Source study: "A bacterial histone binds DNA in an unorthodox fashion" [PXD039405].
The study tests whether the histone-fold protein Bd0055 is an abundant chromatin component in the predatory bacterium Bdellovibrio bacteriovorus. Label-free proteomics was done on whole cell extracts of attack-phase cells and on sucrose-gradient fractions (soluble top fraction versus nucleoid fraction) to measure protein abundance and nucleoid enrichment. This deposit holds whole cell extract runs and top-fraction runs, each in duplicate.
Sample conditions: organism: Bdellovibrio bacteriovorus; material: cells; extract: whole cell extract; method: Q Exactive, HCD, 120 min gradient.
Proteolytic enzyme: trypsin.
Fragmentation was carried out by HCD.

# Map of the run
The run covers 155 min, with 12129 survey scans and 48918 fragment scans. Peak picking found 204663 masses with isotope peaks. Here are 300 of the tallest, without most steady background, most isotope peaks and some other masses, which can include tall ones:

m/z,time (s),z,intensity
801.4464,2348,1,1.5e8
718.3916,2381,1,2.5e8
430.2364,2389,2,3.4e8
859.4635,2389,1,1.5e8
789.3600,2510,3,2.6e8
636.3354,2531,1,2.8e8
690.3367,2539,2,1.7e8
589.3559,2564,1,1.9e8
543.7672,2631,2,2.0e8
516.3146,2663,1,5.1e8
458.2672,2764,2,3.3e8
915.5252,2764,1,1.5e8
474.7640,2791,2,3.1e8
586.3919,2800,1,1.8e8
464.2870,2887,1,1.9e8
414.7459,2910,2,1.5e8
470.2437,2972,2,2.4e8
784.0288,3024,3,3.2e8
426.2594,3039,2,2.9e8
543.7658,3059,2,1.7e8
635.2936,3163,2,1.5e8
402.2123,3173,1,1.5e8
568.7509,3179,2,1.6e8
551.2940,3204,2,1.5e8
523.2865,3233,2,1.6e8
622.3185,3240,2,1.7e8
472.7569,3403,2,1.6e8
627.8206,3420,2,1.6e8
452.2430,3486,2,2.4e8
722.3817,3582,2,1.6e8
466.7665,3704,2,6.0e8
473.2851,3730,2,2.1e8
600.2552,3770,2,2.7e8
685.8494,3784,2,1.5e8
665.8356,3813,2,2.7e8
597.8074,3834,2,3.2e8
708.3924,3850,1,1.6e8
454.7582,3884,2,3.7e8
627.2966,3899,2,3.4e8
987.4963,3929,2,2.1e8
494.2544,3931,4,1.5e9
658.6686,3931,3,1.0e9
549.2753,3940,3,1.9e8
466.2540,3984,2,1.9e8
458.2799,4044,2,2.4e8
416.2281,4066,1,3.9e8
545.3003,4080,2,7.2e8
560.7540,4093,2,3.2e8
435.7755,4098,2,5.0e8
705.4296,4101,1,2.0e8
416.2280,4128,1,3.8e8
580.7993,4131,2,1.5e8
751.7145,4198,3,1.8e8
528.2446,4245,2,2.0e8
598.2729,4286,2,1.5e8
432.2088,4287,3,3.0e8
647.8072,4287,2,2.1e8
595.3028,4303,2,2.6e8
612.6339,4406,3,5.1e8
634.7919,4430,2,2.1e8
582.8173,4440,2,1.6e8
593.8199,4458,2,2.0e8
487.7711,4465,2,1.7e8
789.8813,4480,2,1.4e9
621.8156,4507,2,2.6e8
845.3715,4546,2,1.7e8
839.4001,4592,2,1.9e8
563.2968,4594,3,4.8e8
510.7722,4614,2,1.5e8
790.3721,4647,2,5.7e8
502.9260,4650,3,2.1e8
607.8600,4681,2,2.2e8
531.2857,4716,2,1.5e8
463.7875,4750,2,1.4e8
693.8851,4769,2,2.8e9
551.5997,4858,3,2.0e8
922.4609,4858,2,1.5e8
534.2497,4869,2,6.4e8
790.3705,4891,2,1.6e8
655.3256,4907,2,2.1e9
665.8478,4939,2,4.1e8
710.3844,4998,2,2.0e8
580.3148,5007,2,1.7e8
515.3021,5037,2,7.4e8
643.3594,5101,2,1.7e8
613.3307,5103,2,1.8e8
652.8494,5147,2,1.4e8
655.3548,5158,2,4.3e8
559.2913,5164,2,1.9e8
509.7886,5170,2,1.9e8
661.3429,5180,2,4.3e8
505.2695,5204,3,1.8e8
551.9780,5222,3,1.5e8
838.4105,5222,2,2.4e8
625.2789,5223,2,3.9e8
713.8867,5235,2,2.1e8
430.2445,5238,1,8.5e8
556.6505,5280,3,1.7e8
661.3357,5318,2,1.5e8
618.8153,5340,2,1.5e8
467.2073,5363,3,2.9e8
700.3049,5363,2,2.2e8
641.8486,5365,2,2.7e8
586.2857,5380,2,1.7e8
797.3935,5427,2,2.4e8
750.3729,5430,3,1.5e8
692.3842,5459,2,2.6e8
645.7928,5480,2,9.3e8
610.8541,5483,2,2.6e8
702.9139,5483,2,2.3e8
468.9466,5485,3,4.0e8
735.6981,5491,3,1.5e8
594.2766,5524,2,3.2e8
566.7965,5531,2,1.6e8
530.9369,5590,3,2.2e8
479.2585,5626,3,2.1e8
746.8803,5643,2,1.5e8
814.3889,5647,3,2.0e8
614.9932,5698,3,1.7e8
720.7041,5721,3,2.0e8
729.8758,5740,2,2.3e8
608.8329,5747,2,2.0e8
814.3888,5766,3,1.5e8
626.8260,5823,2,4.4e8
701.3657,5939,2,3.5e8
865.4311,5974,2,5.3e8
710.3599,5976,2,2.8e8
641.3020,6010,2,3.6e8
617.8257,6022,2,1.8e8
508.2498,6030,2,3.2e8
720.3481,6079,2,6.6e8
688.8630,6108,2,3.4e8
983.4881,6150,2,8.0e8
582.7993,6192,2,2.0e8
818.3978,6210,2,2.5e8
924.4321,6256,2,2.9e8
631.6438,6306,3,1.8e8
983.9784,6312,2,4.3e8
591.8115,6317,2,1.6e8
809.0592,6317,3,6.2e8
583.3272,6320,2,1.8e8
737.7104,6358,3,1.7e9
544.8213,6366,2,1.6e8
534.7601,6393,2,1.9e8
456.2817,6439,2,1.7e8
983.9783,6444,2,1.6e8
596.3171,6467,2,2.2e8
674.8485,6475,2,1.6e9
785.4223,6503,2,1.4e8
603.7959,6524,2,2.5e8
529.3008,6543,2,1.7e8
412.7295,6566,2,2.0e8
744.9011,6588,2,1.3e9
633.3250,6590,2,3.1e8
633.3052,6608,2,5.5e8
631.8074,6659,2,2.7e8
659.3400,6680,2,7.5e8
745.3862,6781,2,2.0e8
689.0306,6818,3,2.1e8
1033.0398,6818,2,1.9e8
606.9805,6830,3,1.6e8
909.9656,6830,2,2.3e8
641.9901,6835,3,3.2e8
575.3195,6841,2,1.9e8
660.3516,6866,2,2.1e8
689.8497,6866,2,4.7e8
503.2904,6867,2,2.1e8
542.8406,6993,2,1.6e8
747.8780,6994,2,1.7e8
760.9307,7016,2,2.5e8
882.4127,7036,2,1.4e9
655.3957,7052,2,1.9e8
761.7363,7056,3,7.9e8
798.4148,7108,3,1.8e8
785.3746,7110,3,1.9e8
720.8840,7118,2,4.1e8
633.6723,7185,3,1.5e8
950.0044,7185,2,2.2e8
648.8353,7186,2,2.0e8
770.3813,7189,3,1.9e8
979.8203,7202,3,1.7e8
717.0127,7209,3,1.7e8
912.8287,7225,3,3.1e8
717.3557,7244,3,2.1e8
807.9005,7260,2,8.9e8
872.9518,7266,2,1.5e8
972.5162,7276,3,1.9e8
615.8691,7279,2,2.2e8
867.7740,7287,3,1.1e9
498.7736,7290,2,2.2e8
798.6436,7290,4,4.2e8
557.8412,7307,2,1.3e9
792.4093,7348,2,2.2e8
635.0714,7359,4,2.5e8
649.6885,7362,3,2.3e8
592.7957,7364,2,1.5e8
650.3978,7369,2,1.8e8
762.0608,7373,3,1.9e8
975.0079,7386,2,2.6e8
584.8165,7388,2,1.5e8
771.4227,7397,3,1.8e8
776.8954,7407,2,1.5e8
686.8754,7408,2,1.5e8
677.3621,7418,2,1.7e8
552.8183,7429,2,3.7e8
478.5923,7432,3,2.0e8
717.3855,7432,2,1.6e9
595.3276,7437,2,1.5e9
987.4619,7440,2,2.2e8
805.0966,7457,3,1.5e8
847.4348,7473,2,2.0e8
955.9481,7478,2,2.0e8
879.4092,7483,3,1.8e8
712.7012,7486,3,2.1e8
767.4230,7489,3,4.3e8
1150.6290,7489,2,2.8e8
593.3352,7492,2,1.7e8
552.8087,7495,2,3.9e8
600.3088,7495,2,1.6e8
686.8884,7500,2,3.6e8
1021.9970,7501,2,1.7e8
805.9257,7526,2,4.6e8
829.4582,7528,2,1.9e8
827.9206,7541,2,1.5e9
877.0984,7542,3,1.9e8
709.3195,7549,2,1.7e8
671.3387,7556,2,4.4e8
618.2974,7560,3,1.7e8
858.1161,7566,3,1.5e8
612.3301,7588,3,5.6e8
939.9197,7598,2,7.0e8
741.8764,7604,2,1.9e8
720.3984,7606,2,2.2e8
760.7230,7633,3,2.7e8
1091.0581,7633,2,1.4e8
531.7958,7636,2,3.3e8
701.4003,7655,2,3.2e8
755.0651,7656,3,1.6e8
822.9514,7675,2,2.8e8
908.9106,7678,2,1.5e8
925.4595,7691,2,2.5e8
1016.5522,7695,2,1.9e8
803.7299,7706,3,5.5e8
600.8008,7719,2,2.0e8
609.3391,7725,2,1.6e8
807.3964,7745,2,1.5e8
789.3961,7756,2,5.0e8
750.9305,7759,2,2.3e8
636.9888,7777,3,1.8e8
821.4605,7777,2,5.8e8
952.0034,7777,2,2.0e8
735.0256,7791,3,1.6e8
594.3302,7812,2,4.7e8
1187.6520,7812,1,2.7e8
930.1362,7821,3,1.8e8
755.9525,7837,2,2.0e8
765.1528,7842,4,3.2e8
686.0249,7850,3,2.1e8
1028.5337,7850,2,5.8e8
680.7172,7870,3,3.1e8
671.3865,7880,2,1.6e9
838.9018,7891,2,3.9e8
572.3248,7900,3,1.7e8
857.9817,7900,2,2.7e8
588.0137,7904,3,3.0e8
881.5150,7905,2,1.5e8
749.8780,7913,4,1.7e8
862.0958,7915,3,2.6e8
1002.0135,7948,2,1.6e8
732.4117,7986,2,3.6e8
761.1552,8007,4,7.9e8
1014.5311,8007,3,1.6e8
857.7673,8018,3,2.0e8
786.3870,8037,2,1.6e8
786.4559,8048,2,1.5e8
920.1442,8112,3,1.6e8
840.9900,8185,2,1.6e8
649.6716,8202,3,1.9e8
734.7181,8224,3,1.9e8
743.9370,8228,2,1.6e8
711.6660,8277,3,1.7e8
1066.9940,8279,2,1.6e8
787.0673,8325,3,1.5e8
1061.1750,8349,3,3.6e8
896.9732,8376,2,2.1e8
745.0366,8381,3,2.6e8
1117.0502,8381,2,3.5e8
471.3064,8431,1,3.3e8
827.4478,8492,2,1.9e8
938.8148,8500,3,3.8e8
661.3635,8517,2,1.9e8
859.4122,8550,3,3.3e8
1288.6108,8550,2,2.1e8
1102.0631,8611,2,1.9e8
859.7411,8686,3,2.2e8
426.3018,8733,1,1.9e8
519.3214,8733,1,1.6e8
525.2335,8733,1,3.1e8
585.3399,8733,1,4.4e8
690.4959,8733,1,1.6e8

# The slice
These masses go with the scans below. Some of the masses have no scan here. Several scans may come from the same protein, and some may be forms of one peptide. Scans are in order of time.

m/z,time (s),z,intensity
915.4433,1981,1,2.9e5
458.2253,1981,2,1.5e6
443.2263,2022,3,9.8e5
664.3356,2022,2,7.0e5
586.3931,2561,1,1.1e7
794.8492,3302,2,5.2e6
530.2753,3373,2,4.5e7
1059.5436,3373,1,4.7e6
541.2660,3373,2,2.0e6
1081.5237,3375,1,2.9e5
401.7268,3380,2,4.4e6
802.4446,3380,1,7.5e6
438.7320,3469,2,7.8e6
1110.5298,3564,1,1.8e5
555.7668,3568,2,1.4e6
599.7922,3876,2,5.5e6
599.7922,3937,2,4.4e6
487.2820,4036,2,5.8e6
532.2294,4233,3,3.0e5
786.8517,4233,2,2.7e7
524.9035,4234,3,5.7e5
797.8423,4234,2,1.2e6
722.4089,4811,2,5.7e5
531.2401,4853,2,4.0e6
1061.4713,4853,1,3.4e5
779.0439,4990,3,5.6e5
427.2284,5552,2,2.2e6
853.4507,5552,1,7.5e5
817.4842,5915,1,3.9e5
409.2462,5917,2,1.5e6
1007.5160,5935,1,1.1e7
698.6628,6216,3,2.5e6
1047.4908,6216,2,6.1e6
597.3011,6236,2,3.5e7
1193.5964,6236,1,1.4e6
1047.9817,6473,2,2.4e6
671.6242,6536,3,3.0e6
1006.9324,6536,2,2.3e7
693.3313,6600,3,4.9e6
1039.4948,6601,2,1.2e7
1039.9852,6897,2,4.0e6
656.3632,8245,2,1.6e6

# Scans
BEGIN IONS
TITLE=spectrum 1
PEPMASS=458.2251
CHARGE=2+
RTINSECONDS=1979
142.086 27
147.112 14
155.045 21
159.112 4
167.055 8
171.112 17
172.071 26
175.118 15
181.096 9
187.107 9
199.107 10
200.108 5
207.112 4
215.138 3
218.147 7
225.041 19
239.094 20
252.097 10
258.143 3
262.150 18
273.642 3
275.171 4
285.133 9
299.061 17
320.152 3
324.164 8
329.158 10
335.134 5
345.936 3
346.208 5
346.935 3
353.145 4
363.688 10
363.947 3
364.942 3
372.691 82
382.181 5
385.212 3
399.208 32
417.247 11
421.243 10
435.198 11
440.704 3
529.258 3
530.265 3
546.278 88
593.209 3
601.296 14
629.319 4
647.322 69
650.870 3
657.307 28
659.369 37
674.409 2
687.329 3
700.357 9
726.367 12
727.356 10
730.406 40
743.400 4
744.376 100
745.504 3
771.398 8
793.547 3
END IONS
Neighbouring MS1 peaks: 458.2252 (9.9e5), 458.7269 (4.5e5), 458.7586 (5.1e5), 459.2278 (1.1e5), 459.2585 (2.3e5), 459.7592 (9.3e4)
Sequence: GNPTFHSR (very strong, 99%)
Interpreted peaks: 155.045 is b2-NH3+, 171.112 is internal PT-CO, 172.071 is b2+, 175.118 is y1+, 181.096 is internal PT-H2O, 199.107 is internal PT, 252.097 is b3-NH3+, 262.150 is y2+, 273.642 is y4++, 285.133 is internal FH, 324.164 is y5++, 353.145 is b4-NH3+, 363.688 is y6-H2O++, 372.691 is y6++, 382.181 is y3-NH3+, 399.208 is y3+, 546.278 is y4+, 629.319 is y5-H2O+, 647.322 is y5+, 726.367 is y6-H2O+, 727.356 is y6-NH3+, 744.376 is y6+

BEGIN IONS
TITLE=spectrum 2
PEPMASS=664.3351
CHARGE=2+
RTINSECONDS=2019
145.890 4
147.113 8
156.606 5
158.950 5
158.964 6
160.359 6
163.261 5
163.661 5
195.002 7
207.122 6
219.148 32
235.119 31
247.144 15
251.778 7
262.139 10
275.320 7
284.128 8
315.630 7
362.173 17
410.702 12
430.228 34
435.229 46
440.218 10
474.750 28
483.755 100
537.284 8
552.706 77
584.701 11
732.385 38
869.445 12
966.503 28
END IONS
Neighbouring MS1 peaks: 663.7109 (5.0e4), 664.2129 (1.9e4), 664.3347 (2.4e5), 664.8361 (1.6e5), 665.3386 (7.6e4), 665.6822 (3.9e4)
Sequence: FVDPHSSKPADK (very strong, 99%)
Interpreted peaks: 147.113 is y1+, 219.148 is a2+, 235.119 is internal PH, 247.144 is b2+, 262.139 is y2+, 362.173 is b3+, 430.228 is y4+, 435.229 is y8++, 474.750 is y9-H2O++, 483.755 is y9++, 732.385 is y7+, 869.445 is y8+, 966.503 is y9+

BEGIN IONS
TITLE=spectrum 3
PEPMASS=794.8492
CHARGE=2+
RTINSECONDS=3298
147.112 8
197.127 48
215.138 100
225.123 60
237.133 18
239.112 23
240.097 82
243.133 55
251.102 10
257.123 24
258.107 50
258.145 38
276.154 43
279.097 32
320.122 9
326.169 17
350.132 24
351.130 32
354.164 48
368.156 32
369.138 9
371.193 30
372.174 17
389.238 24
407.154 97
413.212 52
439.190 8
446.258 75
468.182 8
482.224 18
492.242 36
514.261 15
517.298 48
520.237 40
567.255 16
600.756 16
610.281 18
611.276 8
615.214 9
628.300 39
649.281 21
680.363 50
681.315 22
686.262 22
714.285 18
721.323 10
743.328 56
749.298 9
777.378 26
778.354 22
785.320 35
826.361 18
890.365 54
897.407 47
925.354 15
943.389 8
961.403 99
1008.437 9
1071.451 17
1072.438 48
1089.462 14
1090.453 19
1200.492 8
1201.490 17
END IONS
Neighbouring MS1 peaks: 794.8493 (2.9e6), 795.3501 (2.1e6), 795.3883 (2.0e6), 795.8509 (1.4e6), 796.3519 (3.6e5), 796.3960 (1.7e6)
Sequence: ELEQQAM[Oxidation]DNTHVGT (very strong, 99%)
Interpreted peaks: 215.138 is a2+, 225.123 is b2-H2O+, 237.133 is internal HV, 239.112 is internal TH, 240.097 is internal EQ-H2O, 243.133 is b2+, 257.123 is internal QQ, 258.107 is internal EQ, 258.145 is y3-H2O+, 276.154 is y3+, 354.164 is b3-H2O+, 371.193 is internal LEQ, 372.174 is b3+, 413.212 is y4+, 468.182 is internal DNTH, 482.224 is b4-H2O+, 514.261 is y5+, 600.756 is y11-NH3++, 610.281 is b5-H2O+, 628.300 is b5+, 681.315 is b6-H2O+, 721.323 is y13-H2O++, 743.328 is y7+, 826.361 is y8-CH4SO+, 890.365 is y8+, 897.407 is y9-CH4SO+, 943.389 is b8-H2O+, 1071.451 is y10-H2O+, 1072.438 is y10-NH3+, 1089.462 is y10+, 1200.492 is y11-NH3+

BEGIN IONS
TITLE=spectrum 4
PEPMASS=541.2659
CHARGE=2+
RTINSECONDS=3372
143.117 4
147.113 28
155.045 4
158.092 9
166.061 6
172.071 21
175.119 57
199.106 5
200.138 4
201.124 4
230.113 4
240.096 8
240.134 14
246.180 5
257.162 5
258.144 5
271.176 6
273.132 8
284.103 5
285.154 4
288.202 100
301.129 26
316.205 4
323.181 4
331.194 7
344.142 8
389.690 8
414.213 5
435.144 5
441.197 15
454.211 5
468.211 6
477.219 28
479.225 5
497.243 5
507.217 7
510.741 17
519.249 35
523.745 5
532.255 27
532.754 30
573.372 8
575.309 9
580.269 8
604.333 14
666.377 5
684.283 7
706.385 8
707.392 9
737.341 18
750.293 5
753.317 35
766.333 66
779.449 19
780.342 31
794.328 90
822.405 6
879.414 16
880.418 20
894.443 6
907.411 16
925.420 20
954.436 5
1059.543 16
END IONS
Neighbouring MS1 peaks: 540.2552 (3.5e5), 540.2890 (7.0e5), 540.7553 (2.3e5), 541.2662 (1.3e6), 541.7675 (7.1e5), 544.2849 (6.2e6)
Sequence: GNIAEGTELR plus a sodium ion in place of a proton (+21.982 Da), site not determined (strong, 90%)
Interpreted peaks: 155.045 is b2-NH3+, 158.092 is y1-NH3+, 172.071 is b2+, 175.119 is y1+, 257.162 is a3+, 271.176 is y2-NH3+, 285.154 is b3+, 288.202 is y2+, 479.225 is a5+, 507.217 is b5+, 532.255 is prec-H2O++, 532.754 is prec-NH3++, 575.309 is y5+, 766.333 is a8+, 780.342 is y7-NH3+, 794.328 is b8+, 879.414 is a9+, 907.411 is b9+

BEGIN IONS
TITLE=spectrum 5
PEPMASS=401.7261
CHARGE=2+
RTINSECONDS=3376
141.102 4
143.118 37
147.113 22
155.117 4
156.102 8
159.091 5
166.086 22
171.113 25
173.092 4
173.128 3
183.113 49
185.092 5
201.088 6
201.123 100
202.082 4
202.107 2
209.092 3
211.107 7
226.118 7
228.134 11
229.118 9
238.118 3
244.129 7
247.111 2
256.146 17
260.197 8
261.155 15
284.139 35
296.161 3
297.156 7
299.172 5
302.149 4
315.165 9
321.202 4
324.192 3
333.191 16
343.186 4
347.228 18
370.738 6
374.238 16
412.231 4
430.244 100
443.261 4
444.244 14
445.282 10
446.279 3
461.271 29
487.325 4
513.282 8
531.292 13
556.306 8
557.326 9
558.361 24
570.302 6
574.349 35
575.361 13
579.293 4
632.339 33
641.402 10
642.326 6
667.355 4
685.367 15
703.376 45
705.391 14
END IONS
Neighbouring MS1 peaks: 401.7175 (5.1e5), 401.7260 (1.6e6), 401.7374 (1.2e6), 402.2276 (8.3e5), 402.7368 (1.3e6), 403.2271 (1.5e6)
Sequence: VATTPWK (very strong, 99%)
Interpreted peaks: 143.118 is a2+, 147.113 is y1+, 159.091 is Imm-W, 171.113 is b2+, 333.191 is y2+, 343.186 is y6-H2O++, 412.231 is y3-H2O+, 430.244 is y3+, 513.282 is y4-H2O+, 531.292 is y4+, 632.339 is y5+, 685.367 is y6-H2O+, 703.376 is y6+

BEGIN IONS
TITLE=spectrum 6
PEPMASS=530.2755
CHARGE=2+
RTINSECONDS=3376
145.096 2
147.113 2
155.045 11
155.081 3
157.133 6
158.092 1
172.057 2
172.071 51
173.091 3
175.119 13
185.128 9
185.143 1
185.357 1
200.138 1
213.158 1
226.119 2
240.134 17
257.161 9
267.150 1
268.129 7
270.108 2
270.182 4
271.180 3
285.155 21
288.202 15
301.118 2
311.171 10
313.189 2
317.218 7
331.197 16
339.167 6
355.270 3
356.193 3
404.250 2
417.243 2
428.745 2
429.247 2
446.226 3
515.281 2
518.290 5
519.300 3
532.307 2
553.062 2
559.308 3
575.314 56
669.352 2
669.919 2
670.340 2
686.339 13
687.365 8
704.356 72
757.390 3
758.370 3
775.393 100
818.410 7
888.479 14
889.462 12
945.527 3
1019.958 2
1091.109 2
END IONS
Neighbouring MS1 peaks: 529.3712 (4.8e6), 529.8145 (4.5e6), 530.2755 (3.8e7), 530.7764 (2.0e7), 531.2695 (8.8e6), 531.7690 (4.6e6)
Against scan 4, the neutral mass is about 21.98 Da lighter. Recurring here: that scan's b2+, b3+, y1+, y2+ and y5+.
Sequence: GNIAEGTELR (very strong, 99%)
Interpreted peaks: 155.045 is b2-NH3+, 157.133 is internal IA-CO, 158.092 is y1-NH3+, 172.071 is b2+, 175.119 is y1+, 185.128 is internal IA, 257.161 is a3+, 268.129 is b3-NH3+, 285.155 is b3+, 288.202 is y2+, 339.167 is b4-NH3+, 356.193 is b4+, 417.243 is y3+, 518.290 is y4+, 575.314 is y5+, 686.339 is y6-H2O+, 704.356 is y6+, 757.390 is y7-H2O+, 758.370 is y7-NH3+, 775.393 is y7+, 888.479 is y8+

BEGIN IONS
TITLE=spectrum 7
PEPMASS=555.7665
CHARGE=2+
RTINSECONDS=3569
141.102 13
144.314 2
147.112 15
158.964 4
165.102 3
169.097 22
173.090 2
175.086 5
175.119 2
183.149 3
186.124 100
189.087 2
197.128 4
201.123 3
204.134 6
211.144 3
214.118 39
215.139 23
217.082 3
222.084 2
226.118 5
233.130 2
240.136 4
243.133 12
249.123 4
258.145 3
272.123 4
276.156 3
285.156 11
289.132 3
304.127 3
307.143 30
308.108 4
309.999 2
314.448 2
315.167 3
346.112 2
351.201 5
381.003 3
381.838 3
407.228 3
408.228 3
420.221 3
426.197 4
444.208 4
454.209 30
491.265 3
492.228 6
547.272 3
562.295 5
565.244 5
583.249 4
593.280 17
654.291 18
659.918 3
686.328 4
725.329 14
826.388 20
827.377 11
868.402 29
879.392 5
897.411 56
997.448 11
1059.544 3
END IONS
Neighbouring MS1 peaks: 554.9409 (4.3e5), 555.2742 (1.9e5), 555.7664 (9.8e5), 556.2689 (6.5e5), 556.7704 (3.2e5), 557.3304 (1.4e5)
Sequence: NVATAAEFC[Carbamidomethyl]K (very strong, 99%)
Interpreted peaks: 147.112 is y1+, 173.090 is internal AT, 186.124 is a2+, 214.118 is b2+, 272.123 is internal AAE, 285.156 is b3+, 289.132 is y2-H2O+, 307.143 is y2+, 308.108 is internal FC[Carbamidomethyl], 315.167 is internal ATAA, 454.209 is y3+, 565.244 is y4-H2O+, 583.249 is y4+, 654.291 is y5+, 725.329 is y6+, 826.388 is y7+, 879.392 is y8-H2O+, 897.411 is y8+

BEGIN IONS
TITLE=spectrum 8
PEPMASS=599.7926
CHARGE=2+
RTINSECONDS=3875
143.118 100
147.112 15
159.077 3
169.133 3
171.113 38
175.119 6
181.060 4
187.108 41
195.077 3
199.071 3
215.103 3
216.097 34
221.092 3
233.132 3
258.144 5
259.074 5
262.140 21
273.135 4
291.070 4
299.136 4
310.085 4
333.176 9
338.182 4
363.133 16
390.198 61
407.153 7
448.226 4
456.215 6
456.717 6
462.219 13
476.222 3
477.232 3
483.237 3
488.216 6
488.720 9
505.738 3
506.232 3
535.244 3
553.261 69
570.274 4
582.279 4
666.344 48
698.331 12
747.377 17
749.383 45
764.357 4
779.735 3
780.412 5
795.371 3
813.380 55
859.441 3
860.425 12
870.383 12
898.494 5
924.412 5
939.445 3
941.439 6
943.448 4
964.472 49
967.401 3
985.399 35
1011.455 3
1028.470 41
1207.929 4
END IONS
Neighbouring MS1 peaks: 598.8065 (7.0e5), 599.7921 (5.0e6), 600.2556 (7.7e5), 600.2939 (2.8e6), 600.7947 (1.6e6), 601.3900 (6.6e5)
Sequence: GISQM[Oxidation]IYGADK (very strong, 99%)
Interpreted peaks: 143.118 is a2+, 147.112 is y1+, 171.113 is b2+, 216.097 is internal SQ, 221.092 is internal YG, 258.144 is b3+, 262.140 is y2+, 333.176 is y3+, 363.133 is internal SQM[Oxidation], 390.198 is y4+, 407.153 is internal YGAD, 462.219 is y8-H2O++, 505.738 is y9-H2O++, 553.261 is y5+, 666.344 is y6+, 749.383 is y7-CH4SO+, 795.371 is y7-H2O+, 813.380 is y7+, 924.412 is y8-NH3+, 941.439 is y8+, 964.472 is y9-CH4SO+, 1028.470 is y9+

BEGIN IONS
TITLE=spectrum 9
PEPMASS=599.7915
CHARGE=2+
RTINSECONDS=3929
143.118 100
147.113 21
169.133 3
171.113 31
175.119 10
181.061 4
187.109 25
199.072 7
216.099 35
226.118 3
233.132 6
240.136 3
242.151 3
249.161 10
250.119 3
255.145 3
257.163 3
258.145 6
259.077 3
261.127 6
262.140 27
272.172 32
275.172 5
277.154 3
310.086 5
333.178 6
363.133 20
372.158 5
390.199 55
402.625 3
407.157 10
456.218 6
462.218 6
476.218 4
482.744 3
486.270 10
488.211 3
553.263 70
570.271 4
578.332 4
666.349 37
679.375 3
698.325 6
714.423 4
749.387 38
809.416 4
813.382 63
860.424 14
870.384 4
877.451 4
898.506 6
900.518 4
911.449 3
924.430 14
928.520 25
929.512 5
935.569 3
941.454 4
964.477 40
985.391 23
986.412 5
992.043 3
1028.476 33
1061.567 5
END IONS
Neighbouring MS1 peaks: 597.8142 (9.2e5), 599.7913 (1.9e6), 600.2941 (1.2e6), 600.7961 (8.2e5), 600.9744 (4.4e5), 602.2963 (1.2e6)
The same precursor as scan 8. Recurring here: that scan's y1+, y2+, y3+, y4+, y5+, y6+, y7+ and y9+.
Sequence: GISQM[Oxidation]IYGADK (very strong, 99%)
Interpreted peaks: 143.118 is a2+, 147.113 is y1+, 171.113 is b2+, 216.099 is internal SQ, 233.132 is internal M[Oxidation]I-CO, 240.136 is b3-H2O+, 249.161 is internal IY-CO, 258.145 is b3+, 261.127 is internal M[Oxidation]I, 262.140 is y2+, 277.154 is internal IY, 333.178 is y3+, 363.133 is internal SQM[Oxidation], 390.199 is y4+, 407.157 is internal YGAD, 462.218 is y8-H2O++, 476.218 is internal ISQM[Oxidation], 553.263 is y5+, 666.349 is y6+, 749.387 is y7-CH4SO+, 813.382 is y7+, 964.477 is y9-CH4SO+, 1028.476 is y9+

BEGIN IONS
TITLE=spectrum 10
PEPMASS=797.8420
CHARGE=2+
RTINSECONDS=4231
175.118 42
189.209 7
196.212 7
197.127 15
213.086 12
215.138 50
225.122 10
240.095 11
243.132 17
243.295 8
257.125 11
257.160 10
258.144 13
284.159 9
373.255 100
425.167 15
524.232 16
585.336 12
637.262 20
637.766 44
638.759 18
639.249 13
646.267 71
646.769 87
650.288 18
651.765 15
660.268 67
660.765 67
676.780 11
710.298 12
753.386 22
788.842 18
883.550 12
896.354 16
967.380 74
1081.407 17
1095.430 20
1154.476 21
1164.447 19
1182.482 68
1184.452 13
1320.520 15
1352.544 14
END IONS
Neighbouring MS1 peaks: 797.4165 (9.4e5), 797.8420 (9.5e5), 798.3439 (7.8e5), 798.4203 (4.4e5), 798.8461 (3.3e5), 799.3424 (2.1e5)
Against scan 3, this peptide measures about 5.99 Da heavier. Shared peaks include scan 3's b2+. Moved by the same mass: scan 3's y8+ to 896.354, y10+ to 1095.430.
Sequence: ELEQQAMDNTHVGT, carrying a sodium ion in place of a proton (+21.982 Da) at an undetermined site (strong, 90%)
Interpreted peaks: 215.138 is a2+, 225.122 is b2-H2O+, 243.132 is b2+, 258.144 is y3-H2O+, 651.765 is b11-NH3++, 660.268 is b11++, 660.765 is b11++ M+1, 676.780 is y12++, 788.842 is prec-H2O++, 896.354 is y8+, 967.380 is b8+, 1081.407 is b9+, 1095.430 is y10+, 1154.476 is a10+, 1164.447 is b10-H2O+, 1182.482 is b10+, 1352.544 is y12+

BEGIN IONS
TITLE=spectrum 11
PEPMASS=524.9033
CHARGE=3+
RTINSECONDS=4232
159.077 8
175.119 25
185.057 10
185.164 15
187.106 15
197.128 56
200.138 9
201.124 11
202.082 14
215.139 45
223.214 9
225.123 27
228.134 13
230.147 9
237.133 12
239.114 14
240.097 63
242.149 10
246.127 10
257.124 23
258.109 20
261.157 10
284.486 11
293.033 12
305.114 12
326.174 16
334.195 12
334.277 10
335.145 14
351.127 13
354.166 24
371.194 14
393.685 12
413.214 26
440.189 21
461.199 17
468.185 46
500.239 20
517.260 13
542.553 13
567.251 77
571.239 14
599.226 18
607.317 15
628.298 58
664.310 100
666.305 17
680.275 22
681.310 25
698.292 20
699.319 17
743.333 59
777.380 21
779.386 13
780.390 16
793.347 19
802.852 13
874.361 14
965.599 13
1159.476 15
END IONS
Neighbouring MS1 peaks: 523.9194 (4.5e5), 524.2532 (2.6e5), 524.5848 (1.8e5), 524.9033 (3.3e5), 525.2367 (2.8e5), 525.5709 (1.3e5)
Relative to scan 3, this peptide measures about 16.00 Da lighter. Recurring here: scan 3's b5+, y4+ and y7+. Shifted by that mass: scan 3's y8+ to 874.361.
Sequence: ELEQQAMDNTHVGT (strong, 90%)
Interpreted peaks: 159.077 is y2-H2O+, 215.139 is a2+, 225.123 is b2-H2O+, 354.166 is b3-H2O+, 371.194 is internal LEQ, 413.214 is y4+, 468.185 is internal DNTH, 500.239 is b4+, 628.298 is b5+, 681.310 is b6-H2O+, 699.319 is b6+, 743.333 is y7+, 874.361 is y8+

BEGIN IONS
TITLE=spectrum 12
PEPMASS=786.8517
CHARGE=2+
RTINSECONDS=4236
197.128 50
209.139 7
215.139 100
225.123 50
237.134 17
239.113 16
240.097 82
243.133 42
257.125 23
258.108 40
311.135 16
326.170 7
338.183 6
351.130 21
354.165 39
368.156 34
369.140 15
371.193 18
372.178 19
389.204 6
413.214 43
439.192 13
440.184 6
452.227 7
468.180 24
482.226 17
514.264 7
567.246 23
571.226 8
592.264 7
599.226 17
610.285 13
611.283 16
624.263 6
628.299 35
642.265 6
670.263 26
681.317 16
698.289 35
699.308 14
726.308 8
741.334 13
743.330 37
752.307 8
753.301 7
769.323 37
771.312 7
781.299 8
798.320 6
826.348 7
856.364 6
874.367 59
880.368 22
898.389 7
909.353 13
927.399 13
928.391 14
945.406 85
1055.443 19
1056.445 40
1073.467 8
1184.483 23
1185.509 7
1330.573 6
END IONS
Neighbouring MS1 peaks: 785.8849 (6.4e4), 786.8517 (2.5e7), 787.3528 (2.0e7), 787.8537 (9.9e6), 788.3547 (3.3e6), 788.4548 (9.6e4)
Same neutral mass as scan 11, at another charge and at about the same time. The peaks in common include that scan's b5+, y4+, y7+ and y8+.
Sequence: ELEQQAMDNTHVGT (very strong, 99%)
Interpreted peaks: 209.139 is internal HV-CO, 215.139 is a2+, 225.123 is b2-H2O+, 237.134 is internal HV, 239.113 is internal TH, 240.097 is internal EQ-H2O, 243.133 is b2+, 257.125 is internal QQ, 258.108 is internal EQ, 338.183 is internal THV, 354.165 is b3-H2O+, 371.193 is internal LEQ, 372.178 is b3+, 413.214 is y4+, 452.227 is internal NTHV, 482.226 is b4-H2O+, 514.264 is y5+, 592.264 is y11-H2O++, 610.285 is b5-H2O+, 611.283 is y6-NH3+, 628.299 is b5+, 681.317 is b6-H2O+, 726.308 is y7-NH3+, 743.330 is y7+, 856.364 is y8-H2O+, 874.367 is y8+, 927.399 is b8-H2O+, 928.391 is y9-NH3+, 945.406 is b8+, 1055.443 is y10-H2O+, 1056.445 is y10-NH3+, 1073.467 is y10+, 1184.483 is y11-NH3+, 1330.573 is y12+

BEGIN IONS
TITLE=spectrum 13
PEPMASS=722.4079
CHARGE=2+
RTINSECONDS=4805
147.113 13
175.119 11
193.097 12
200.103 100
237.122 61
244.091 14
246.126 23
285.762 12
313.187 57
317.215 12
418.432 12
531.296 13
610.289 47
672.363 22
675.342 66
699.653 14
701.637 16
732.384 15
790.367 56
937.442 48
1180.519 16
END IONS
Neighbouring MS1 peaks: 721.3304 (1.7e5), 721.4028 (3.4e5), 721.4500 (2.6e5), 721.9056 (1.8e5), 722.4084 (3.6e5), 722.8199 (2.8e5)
Sequence: no confident match

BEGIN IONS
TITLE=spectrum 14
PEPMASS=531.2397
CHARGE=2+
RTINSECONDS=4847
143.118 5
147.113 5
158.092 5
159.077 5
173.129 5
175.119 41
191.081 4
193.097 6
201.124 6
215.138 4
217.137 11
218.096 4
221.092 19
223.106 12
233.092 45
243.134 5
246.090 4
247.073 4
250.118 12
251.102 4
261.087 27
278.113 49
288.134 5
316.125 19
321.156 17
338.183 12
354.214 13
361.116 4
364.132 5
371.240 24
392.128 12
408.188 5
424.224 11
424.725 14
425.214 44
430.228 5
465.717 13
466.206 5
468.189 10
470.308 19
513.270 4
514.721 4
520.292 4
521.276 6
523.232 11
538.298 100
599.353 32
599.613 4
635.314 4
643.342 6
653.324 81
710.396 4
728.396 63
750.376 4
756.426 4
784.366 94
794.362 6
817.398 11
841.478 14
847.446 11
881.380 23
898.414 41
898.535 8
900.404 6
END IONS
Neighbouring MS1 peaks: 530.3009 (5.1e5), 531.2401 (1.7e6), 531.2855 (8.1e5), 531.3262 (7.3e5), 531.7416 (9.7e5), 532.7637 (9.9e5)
Sequence: YNMDLSYR (very strong, 99%)
Interpreted peaks: 158.092 is y1-NH3+, 173.129 is internal LS-CO, 175.119 is y1+, 201.124 is internal LS, 218.096 is internal NM-CO, 223.106 is internal SY-CO, 233.092 is internal SY-H2O, 246.090 is internal NM, 247.073 is internal MD, 250.118 is a2+, 251.102 is internal SY, 261.087 is b2-NH3+, 278.113 is b2+, 321.156 is y2-NH3+, 338.183 is y2+, 361.116 is internal NMD, 392.128 is b3-NH3+, 408.188 is y3-NH3+, 425.214 is y3+, 520.292 is y4-H2O+, 521.276 is y4-NH3+, 538.298 is y4+, 635.314 is y5-H2O+, 653.324 is y5+, 784.366 is y6+, 881.380 is y7-NH3+, 898.414 is y7+

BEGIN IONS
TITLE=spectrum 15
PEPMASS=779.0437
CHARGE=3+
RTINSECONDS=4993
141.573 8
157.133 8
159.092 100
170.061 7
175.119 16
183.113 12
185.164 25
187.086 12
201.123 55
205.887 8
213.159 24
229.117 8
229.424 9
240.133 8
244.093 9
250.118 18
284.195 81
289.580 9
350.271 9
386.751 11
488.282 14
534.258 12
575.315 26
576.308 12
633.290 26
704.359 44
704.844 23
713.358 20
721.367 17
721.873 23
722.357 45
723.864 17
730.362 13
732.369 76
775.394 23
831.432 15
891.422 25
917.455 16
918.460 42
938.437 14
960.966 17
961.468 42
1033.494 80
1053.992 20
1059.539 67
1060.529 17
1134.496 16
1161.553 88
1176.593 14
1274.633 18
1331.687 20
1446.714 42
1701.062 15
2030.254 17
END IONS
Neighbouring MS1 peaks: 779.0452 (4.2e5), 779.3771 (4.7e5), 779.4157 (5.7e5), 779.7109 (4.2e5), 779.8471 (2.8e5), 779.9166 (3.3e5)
Compared with scan 6, the neutral mass is about 1275.57 Da heavier. Recurring here: that scan's y1+, y5+, y6+ and y7+.
Sequence: EVWSSNSVDSK[Carbamidomethyl]GNIAEGTELR (moderate, 70%)
Interpreted peaks: 159.092 is Imm-W, 175.119 is y1+, 201.123 is a2+, 229.117 is b2+, 575.315 is y5+, 704.359 is y6+, 723.864 is y13++, 775.394 is y7+, 917.455 is y17++, 960.966 is y18++, 1053.992 is y19++, 1059.539 is y10+, 1331.687 is y12+, 1446.714 is y13+

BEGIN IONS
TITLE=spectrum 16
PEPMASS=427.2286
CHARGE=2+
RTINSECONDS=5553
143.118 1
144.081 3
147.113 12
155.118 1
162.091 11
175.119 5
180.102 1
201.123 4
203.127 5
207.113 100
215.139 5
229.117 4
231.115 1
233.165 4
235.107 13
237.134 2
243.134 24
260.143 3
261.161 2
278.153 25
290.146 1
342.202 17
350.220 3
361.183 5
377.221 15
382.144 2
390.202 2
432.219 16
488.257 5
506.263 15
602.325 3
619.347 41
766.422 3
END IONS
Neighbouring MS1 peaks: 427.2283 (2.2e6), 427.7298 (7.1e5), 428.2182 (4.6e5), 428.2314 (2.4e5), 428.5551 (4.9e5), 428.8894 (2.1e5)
Sequence: SFLEVMK (very strong, 99%)
Interpreted peaks: 147.113 is y1+, 201.123 is internal EV-CO, 207.113 is a2+, 215.139 is internal LE-CO, 229.117 is internal EV, 231.115 is internal VM, 233.165 is internal FL-CO, 235.107 is b2+, 243.134 is internal LE, 260.143 is y2-H2O+, 261.161 is internal FL, 278.153 is y2+, 342.202 is internal LEV, 377.221 is y3+, 390.202 is internal FLE, 488.257 is y4-H2O+, 506.263 is y4+, 602.325 is y5-NH3+, 619.347 is y5+, 766.422 is y6+

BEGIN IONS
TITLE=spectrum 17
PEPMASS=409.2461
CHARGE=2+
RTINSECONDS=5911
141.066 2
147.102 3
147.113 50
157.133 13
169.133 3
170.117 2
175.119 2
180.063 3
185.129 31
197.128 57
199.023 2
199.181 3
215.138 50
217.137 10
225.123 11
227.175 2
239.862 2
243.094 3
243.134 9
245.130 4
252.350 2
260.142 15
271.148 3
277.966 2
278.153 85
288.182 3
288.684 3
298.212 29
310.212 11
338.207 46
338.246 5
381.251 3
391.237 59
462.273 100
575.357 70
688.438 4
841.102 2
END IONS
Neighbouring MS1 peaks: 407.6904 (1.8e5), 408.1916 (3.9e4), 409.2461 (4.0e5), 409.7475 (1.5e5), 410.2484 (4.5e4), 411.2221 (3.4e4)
Sequence: ELLALMK (very strong, 99%)
Interpreted peaks: 147.113 is y1+, 157.133 is internal LA-CO, 185.129 is internal LA, 199.181 is internal LL-CO, 215.138 is a2+, 217.137 is internal LM-CO, 225.123 is b2-H2O+, 227.175 is internal LL, 243.134 is b2+, 245.130 is internal LM, 260.142 is y2-H2O+, 278.153 is y2+, 288.182 is y5++, 298.212 is internal LLA, 338.207 is b3-H2O+, 391.237 is y3+, 462.273 is y4+, 575.357 is y5+, 688.438 is y6+

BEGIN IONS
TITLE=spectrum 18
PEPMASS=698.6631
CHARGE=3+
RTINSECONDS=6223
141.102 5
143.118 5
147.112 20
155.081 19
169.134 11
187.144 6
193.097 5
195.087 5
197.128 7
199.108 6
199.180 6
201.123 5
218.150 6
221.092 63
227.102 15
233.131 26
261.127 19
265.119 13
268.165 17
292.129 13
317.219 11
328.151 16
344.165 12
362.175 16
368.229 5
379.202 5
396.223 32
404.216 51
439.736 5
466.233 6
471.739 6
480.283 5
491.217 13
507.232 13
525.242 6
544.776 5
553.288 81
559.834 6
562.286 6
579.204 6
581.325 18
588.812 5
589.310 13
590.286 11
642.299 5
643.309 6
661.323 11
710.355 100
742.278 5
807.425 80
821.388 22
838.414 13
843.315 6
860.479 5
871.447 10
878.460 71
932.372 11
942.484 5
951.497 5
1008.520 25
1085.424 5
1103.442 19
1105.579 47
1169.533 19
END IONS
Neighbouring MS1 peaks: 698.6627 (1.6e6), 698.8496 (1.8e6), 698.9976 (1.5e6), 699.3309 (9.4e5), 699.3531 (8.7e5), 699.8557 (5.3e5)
Sequence: M[Oxidation]ITYYEDNGIAPETYVAK (very strong, 99%)
Interpreted peaks: 147.112 is y1+, 197.128 is b2-CH4SO+, 201.123 is y2-NH3+, 218.150 is y2+, 233.131 is a2+, 261.127 is b2+, 317.219 is y3+, 328.151 is internal PET, 344.165 is b3-H2O+, 362.175 is b3+, 404.216 is y7++, 439.736 is y8++, 480.283 is y4+, 491.217 is internal PETY, 507.232 is b4-H2O+, 525.242 is b4+, 581.325 is y5+, 590.286 is internal PETYV, 661.323 is internal PETYVA, 807.425 is y7+, 878.460 is y8+, 932.372 is b7+, 1085.424 is b9-H2O+, 1103.442 is b9+
Apparently also in the isolation window: YGAPGLQPFSMTK, 2+, precursor 698.85. Ions: 221.092 is b2+, 292.129 is b3+, 379.202 is y3+, 466.233 is y4+, 710.355 is y6+, 838.414 is y7+, 951.497 is y8+, 1008.520 is y9+, 1105.579 is y10+

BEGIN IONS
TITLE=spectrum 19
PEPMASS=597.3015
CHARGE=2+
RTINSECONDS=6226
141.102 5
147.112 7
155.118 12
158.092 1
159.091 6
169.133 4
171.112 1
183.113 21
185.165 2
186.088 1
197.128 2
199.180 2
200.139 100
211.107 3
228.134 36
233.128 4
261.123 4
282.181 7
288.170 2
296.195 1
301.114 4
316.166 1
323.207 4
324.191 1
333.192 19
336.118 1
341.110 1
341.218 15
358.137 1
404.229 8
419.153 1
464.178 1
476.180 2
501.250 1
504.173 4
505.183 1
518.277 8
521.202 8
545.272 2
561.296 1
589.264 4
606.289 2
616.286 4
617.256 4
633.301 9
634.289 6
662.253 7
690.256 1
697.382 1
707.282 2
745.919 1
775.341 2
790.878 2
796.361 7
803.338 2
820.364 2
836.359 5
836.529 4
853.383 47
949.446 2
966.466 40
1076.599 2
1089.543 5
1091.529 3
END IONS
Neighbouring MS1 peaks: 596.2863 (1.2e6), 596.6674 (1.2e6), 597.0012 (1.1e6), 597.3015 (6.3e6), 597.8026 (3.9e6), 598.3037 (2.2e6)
Sequence: NLLGYDNAWK (very strong, 99%)
Interpreted peaks: 147.112 is y1+, 158.092 is internal NA-CO, 159.091 is Imm-W, 171.112 is internal LG, 186.088 is internal NA, 200.139 is a2+, 211.107 is b2-NH3+, 228.134 is b2+, 301.114 is internal DNA, 316.166 is y2-NH3+, 323.207 is b3-H2O+, 324.191 is b3-NH3+, 333.192 is y2+, 336.118 is internal GYD, 341.218 is b3+, 404.229 is y3+, 464.178 is internal YDNA, 501.250 is y4-NH3+, 518.277 is y4+, 633.301 is y5+, 796.361 is y6+, 836.359 is y7-NH3+, 853.383 is y7+, 949.446 is y8-NH3+, 966.466 is y8+

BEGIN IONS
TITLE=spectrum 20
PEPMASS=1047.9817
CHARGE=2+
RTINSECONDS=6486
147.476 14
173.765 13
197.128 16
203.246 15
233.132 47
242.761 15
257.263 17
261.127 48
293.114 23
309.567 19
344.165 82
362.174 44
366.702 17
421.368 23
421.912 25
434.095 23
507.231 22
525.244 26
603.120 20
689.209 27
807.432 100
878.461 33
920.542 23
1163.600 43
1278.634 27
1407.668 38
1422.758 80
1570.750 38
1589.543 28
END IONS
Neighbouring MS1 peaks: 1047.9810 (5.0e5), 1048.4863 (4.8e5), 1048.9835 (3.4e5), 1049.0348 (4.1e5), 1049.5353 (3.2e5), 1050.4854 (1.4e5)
Against scan 18, the neutral mass is about 0.98 Da heavier. Shared peaks include scan 18's b2+, b3+, b4+, y7+ and y8+.
Sequence: M[Oxidation]ITYYEDN[Deamidated]GIAPETYVAK (strong, 85%)
Interpreted peaks: 197.128 is b2-CH4SO+, 233.132 is a2+, 261.127 is b2+, 293.114 is internal YE, 344.165 is b3-H2O+, 362.174 is b3+, 507.231 is b4-H2O+, 525.244 is b4+, 807.432 is y7+, 878.461 is y8+, 1163.600 is y11+, 1278.634 is y12+, 1407.668 is y13+, 1570.750 is y14+

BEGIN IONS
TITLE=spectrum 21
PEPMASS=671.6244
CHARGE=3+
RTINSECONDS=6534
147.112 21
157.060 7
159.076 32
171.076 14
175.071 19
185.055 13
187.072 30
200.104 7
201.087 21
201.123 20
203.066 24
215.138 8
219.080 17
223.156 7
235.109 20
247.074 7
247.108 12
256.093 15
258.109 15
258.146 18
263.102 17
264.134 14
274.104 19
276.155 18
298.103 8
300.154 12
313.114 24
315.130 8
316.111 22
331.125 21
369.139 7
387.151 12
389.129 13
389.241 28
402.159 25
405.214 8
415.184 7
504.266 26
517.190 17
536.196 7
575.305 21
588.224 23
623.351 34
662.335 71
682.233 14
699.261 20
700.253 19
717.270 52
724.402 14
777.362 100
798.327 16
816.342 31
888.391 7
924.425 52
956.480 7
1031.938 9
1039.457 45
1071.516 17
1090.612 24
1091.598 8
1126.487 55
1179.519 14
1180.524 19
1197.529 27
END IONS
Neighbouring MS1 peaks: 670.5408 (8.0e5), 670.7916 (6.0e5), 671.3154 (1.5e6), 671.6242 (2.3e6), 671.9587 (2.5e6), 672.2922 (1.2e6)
Sequence: DSQADAEVASDFDSADLEK (very strong, 99%)
Interpreted peaks: 147.112 is y1+, 159.076 is internal AS, 175.071 is a2+, 185.055 is b2-H2O+, 187.072 is internal AD, 200.104 is internal QA, 201.087 is internal AE, 203.066 is b2+, 235.109 is internal DF-CO, 256.093 is internal ASD-H2O, 258.109 is internal ADA, 258.146 is y2-H2O+, 263.102 is internal DF, 274.104 is internal ASD, 276.155 is y2+, 300.154 is internal AEV, 313.114 is b3-H2O+, 315.130 is internal QAD, 331.125 is b3+, 387.151 is internal ADAE, 389.129 is internal DSAD, 389.241 is y3+, 402.159 is b4+, 415.184 is internal DAEV, 504.266 is y4+, 517.190 is b5+, 575.305 is y5+, 588.224 is b6+, 662.335 is y6+, 699.261 is b7-H2O+, 717.270 is b7+, 777.362 is y7+, 798.327 is b8-H2O+, 816.342 is b8+, 924.425 is y8+, 1039.457 is y9+, 1126.487 is y10+, 1179.519 is y11-H2O+, 1180.524 is y11-H2O+ M+1, 1197.529 is y11+

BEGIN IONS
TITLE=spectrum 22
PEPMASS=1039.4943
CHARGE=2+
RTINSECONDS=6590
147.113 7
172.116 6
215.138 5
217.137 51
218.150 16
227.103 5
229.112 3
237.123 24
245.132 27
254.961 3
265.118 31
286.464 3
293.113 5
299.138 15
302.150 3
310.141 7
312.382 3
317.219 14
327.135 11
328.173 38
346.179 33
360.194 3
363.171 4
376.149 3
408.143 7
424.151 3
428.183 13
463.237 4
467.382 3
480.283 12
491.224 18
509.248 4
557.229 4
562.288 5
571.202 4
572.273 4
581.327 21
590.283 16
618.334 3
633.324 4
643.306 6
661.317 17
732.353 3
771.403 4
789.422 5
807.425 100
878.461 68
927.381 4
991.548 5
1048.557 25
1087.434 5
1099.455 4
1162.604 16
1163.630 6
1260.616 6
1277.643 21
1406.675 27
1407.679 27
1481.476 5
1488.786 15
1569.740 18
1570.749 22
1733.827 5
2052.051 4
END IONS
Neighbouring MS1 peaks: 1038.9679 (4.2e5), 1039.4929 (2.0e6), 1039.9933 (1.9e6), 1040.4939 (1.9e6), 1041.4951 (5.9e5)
Against scan 18, the neutral mass is about 15.99 Da lighter. The peaks in common include that scan's y1+, y2+, y3+, y4+, y5+, y7+ and y8+. Shifted by that mass: that scan's b2+ to 245.132, b3+ to 346.179, b4+ to 509.248, b9+ to 1087.434.
Sequence: MITYYEDNGIAPETYVAK (very strong, 99%)
Interpreted peaks: 147.113 is y1+, 215.138 is internal IT, 217.137 is a2+, 218.150 is y2+, 227.103 is internal PE, 237.123 is internal TY-CO, 245.132 is b2+, 265.118 is internal TY, 293.113 is internal YE, 299.138 is internal YY-CO, 317.219 is y3+, 327.135 is internal YY, 328.173 is b3-H2O+, 346.179 is b3+, 428.183 is internal TYY, 480.283 is y4+, 491.224 is b4-H2O+, 509.248 is b4+, 571.202 is internal YYED, 581.327 is y5+, 590.283 is internal PETYV, 661.317 is internal PETYVA, 789.422 is y7-H2O+, 807.425 is y7+, 878.461 is y8+, 991.548 is y9+, 1048.557 is y10+, 1087.434 is b9+, 1162.604 is y11+, 1260.616 is y12-NH3+, 1277.643 is y12+, 1406.675 is y13+, 1407.679 is y13+ M+1, 1569.740 is y14+, 1570.749 is y14+ M+1

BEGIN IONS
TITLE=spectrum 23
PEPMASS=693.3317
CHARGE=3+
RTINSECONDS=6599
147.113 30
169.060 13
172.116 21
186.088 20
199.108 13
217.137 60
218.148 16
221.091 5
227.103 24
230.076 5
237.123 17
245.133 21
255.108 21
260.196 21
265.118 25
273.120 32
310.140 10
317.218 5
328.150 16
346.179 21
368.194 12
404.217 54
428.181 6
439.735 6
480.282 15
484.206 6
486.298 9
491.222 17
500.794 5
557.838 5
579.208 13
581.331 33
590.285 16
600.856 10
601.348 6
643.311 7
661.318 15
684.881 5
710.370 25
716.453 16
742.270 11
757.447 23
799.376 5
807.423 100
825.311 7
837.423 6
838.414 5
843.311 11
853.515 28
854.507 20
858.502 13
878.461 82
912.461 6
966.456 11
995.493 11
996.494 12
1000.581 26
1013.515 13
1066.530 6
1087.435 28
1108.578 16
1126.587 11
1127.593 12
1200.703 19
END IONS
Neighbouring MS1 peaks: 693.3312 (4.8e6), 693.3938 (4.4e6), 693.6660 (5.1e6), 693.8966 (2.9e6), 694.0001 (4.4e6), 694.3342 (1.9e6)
The same neutral mass as scan 22, at another charge and at about the same time. The peaks in common include scan 22's b9+, y1+, y2+, y3+, y4+, y5+, y7+ and y8+.
Sequence: MITYYEDNGIAPETYVAK (very strong, 99%)
Interpreted peaks: 147.113 is y1+, 199.108 is internal PE-CO, 217.137 is a2+, 218.148 is y2+, 227.103 is internal PE, 230.076 is internal DN, 237.123 is internal TY-CO, 245.133 is b2+, 265.118 is internal TY, 310.140 is internal PET-H2O, 317.218 is y3+, 328.150 is internal PET, 346.179 is b3+, 404.217 is y7++, 428.181 is internal TYY, 439.735 is y8++, 480.282 is y4+, 581.331 is y5+, 590.285 is internal PETYV, 661.318 is internal PETYVA, 710.370 is y6+, 807.423 is y7+, 878.461 is y8+, 1087.435 is b9+
Apparently also in the isolation window: GQSIFHELTLLK, 2+, precursor 693.39. Ions: 186.088 is b2+, 260.196 is y2+, 273.120 is b3+, 716.453 is y6+, 799.376 is b7+, 853.515 is y7+, 912.461 is b8+, 1000.581 is y8+, 1126.587 is b10+, 1200.703 is y10+

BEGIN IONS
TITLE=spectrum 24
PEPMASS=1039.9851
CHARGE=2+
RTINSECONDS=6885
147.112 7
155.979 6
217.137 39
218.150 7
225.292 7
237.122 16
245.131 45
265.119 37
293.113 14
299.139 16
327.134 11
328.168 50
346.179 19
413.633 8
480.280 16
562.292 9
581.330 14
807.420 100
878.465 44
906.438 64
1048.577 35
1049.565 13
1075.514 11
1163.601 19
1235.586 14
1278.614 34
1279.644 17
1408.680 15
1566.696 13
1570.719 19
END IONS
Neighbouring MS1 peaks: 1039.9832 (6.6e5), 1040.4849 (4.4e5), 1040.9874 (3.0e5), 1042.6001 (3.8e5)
Against scan 22, the neutral mass is about 0.98 Da heavier. The peaks in common include that scan's b3+, y1+, y2+, y4+, y5+, y7+, y8+ and y10+. Shifted by that mass: scan 22's y11+ to 1163.601, y12+ to 1278.614, y14+ to 1570.719.
Sequence: MITYYEDN[Deamidated]GIAPETYVAK (strong, 95%)
Interpreted peaks: 147.112 is y1+, 217.137 is a2+, 218.150 is y2+, 237.122 is internal TY-CO, 245.131 is b2+, 265.119 is internal TY, 293.113 is internal YE, 299.139 is internal YY-CO, 327.134 is internal YY, 328.168 is b3-H2O+, 346.179 is b3+, 480.280 is y4+, 581.330 is y5+, 807.420 is y7+, 878.465 is y8+, 1048.577 is y10+, 1163.601 is y11+, 1278.614 is y12+, 1570.719 is y14+

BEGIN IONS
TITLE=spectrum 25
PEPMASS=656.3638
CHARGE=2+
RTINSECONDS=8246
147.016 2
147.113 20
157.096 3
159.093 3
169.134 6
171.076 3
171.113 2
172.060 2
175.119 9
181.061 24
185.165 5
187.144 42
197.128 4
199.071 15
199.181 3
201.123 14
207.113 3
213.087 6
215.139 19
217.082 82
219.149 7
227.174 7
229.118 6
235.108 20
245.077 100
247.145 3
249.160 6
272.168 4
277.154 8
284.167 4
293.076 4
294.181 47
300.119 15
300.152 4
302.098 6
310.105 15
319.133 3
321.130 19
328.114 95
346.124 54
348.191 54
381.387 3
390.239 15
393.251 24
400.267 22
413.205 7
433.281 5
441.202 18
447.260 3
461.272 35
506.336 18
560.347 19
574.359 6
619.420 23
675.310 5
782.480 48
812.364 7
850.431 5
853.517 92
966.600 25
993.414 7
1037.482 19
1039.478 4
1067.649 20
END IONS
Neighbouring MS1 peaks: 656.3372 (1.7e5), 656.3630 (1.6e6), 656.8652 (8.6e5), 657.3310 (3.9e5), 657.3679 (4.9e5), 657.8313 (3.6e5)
Sequence: DETIAYLLVFK (very strong, 99%)
Interpreted peaks: 147.113 is y1+, 187.144 is internal TI-CO, 197.128 is internal TI-H2O, 199.181 is internal LL-CO, 207.113 is internal AY-CO, 215.139 is internal TI, 217.082 is a2+, 219.149 is internal VF-CO, 227.174 is internal LL, 235.108 is internal AY, 245.077 is b2+, 247.145 is internal VF, 277.154 is y2-NH3+, 294.181 is y2+, 328.114 is b3-H2O+, 346.124 is b3+, 348.191 is internal IAY, 390.239 is internal YLL, 393.251 is y3+, 441.202 is b4-H2O+, 506.336 is y4+, 619.420 is y5+, 782.480 is y6+, 853.517 is y7+, 966.600 is y8+, 1067.649 is y9+

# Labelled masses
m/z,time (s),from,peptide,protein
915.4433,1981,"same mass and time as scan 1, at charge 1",GNPTFHSR,LysM domain-containing protein (Q6MRL4)
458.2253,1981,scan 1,GNPTFHSR,LysM domain-containing protein (Q6MRL4)
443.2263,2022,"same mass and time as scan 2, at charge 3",FVDPHSSKPADK,Microtubule binding protein (Q6MNS1)
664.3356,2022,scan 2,FVDPHSSKPADK,Microtubule binding protein (Q6MNS1)
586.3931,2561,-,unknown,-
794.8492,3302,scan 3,ELEQQAM[Oxidation]DNTHVGT,LysM domain-containing protein (Q6MRL4)
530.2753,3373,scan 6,GNIAEGTELR,LysM domain-containing protein (Q6MRL4)
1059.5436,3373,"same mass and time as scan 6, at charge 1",GNIAEGTELR,LysM domain-containing protein (Q6MRL4)
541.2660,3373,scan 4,"GNIAEGTELR plus a sodium ion in place of a proton (+21.982 Da), site not determined",LysM domain-containing protein (Q6MRL4)
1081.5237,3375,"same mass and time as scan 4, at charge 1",GNIAEGTELR with a sodium ion in place of a proton (+21.982 Da); the site is not settled,LysM domain-containing protein (Q6MRL4)
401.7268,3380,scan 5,VATTPWK,LysM domain-containing protein (Q6MRL4)
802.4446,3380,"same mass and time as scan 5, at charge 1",VATTPWK,LysM domain-containing protein (Q6MRL4)
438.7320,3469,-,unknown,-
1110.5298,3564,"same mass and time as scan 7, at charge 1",NVATAAEFC[Carbamidomethyl]K,Microtubule binding protein (Q6MNS1)
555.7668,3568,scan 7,NVATAAEFC[Carbamidomethyl]K,Microtubule binding protein (Q6MNS1)
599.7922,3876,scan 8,GISQM[Oxidation]IYGADK,LysM domain-containing protein (Q6MRL4)
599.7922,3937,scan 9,GISQM[Oxidation]IYGADK,LysM domain-containing protein (Q6MRL4)
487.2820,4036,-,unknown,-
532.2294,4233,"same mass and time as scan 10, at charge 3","ELEQQAMDNTHVGT, carrying a sodium ion in place of a proton (+21.982 Da) at an undetermined site",LysM domain-containing protein (Q6MRL4)
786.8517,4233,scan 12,ELEQQAMDNTHVGT,LysM domain-containing protein (Q6MRL4)
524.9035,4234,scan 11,ELEQQAMDNTHVGT,LysM domain-containing protein (Q6MRL4)
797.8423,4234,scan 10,ELEQQAMDNTHVGT with a sodium ion in place of a proton (+21.982 Da) (unlocalised),LysM domain-containing protein (Q6MRL4)
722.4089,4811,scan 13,unknown,-
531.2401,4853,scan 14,YNMDLSYR,Microtubule binding protein (Q6MNS1)
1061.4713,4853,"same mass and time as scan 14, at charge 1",YNMDLSYR,Microtubule binding protein (Q6MNS1)
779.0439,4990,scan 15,EVWSSNSVDSK[Carbamidomethyl]GNIAEGTELR (uncertain),"LysM domain-containing protein (Q6MRL4), if the peptide is right"
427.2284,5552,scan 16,SFLEVMK,Microtubule binding protein (Q6MNS1)
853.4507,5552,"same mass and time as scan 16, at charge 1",SFLEVMK,Microtubule binding protein (Q6MNS1)
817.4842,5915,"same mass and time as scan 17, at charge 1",ELLALMK,Microtubule binding protein (Q6MNS1)
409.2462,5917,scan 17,ELLALMK,Microtubule binding protein (Q6MNS1)
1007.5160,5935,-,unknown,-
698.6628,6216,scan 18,M[Oxidation]ITYYEDNGIAPETYVAK,LysM domain-containing protein (Q6MRL4)
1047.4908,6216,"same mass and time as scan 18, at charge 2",M[Oxidation]ITYYEDNGIAPETYVAK,LysM domain-containing protein (Q6MRL4)
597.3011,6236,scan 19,NLLGYDNAWK,LysM domain-containing protein (Q6MRL4)
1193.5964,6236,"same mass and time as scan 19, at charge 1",NLLGYDNAWK,LysM domain-containing protein (Q6MRL4)
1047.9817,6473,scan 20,M[Oxidation]ITYYEDN[Deamidated]GIAPETYVAK,LysM domain-containing protein (Q6MRL4)
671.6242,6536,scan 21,DSQADAEVASDFDSADLEK,LysM domain-containing protein (Q6MRL4)
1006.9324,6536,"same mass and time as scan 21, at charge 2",DSQADAEVASDFDSADLEK,LysM domain-containing protein (Q6MRL4)
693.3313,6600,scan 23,MITYYEDNGIAPETYVAK,LysM domain-containing protein (Q6MRL4)
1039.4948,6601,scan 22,MITYYEDNGIAPETYVAK,LysM domain-containing protein (Q6MRL4)
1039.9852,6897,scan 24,MITYYEDN[Deamidated]GIAPETYVAK,LysM domain-containing protein (Q6MRL4)
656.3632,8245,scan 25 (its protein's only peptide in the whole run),DETIAYLLVFK,Lipoprotein (Q6MQY4) (rests on one peptide)

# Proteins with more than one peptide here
- Scans 1, 3, 4, 5, 6, 8, 9, 10, 11, 12, 18, 19, 20, 21, 22, 23 and 24: 8 peptides of LysM domain-containing protein (Bd0063, Q6MRL4). These scans cover residues 33-51, 178-184, 204-214, 221-228, 250-267, 278-287, 299-308 and 446-459 of its 459 residues. Scan 15 may belong here too.
- Scans 2, 7, 14, 16 and 17: 5 peptides of Microtubule binding protein (Bd1167, Q6MNS1). These scans cover residues 426-437, 442-449, 471-477, 482-488 and 493-502 of its 522 residues.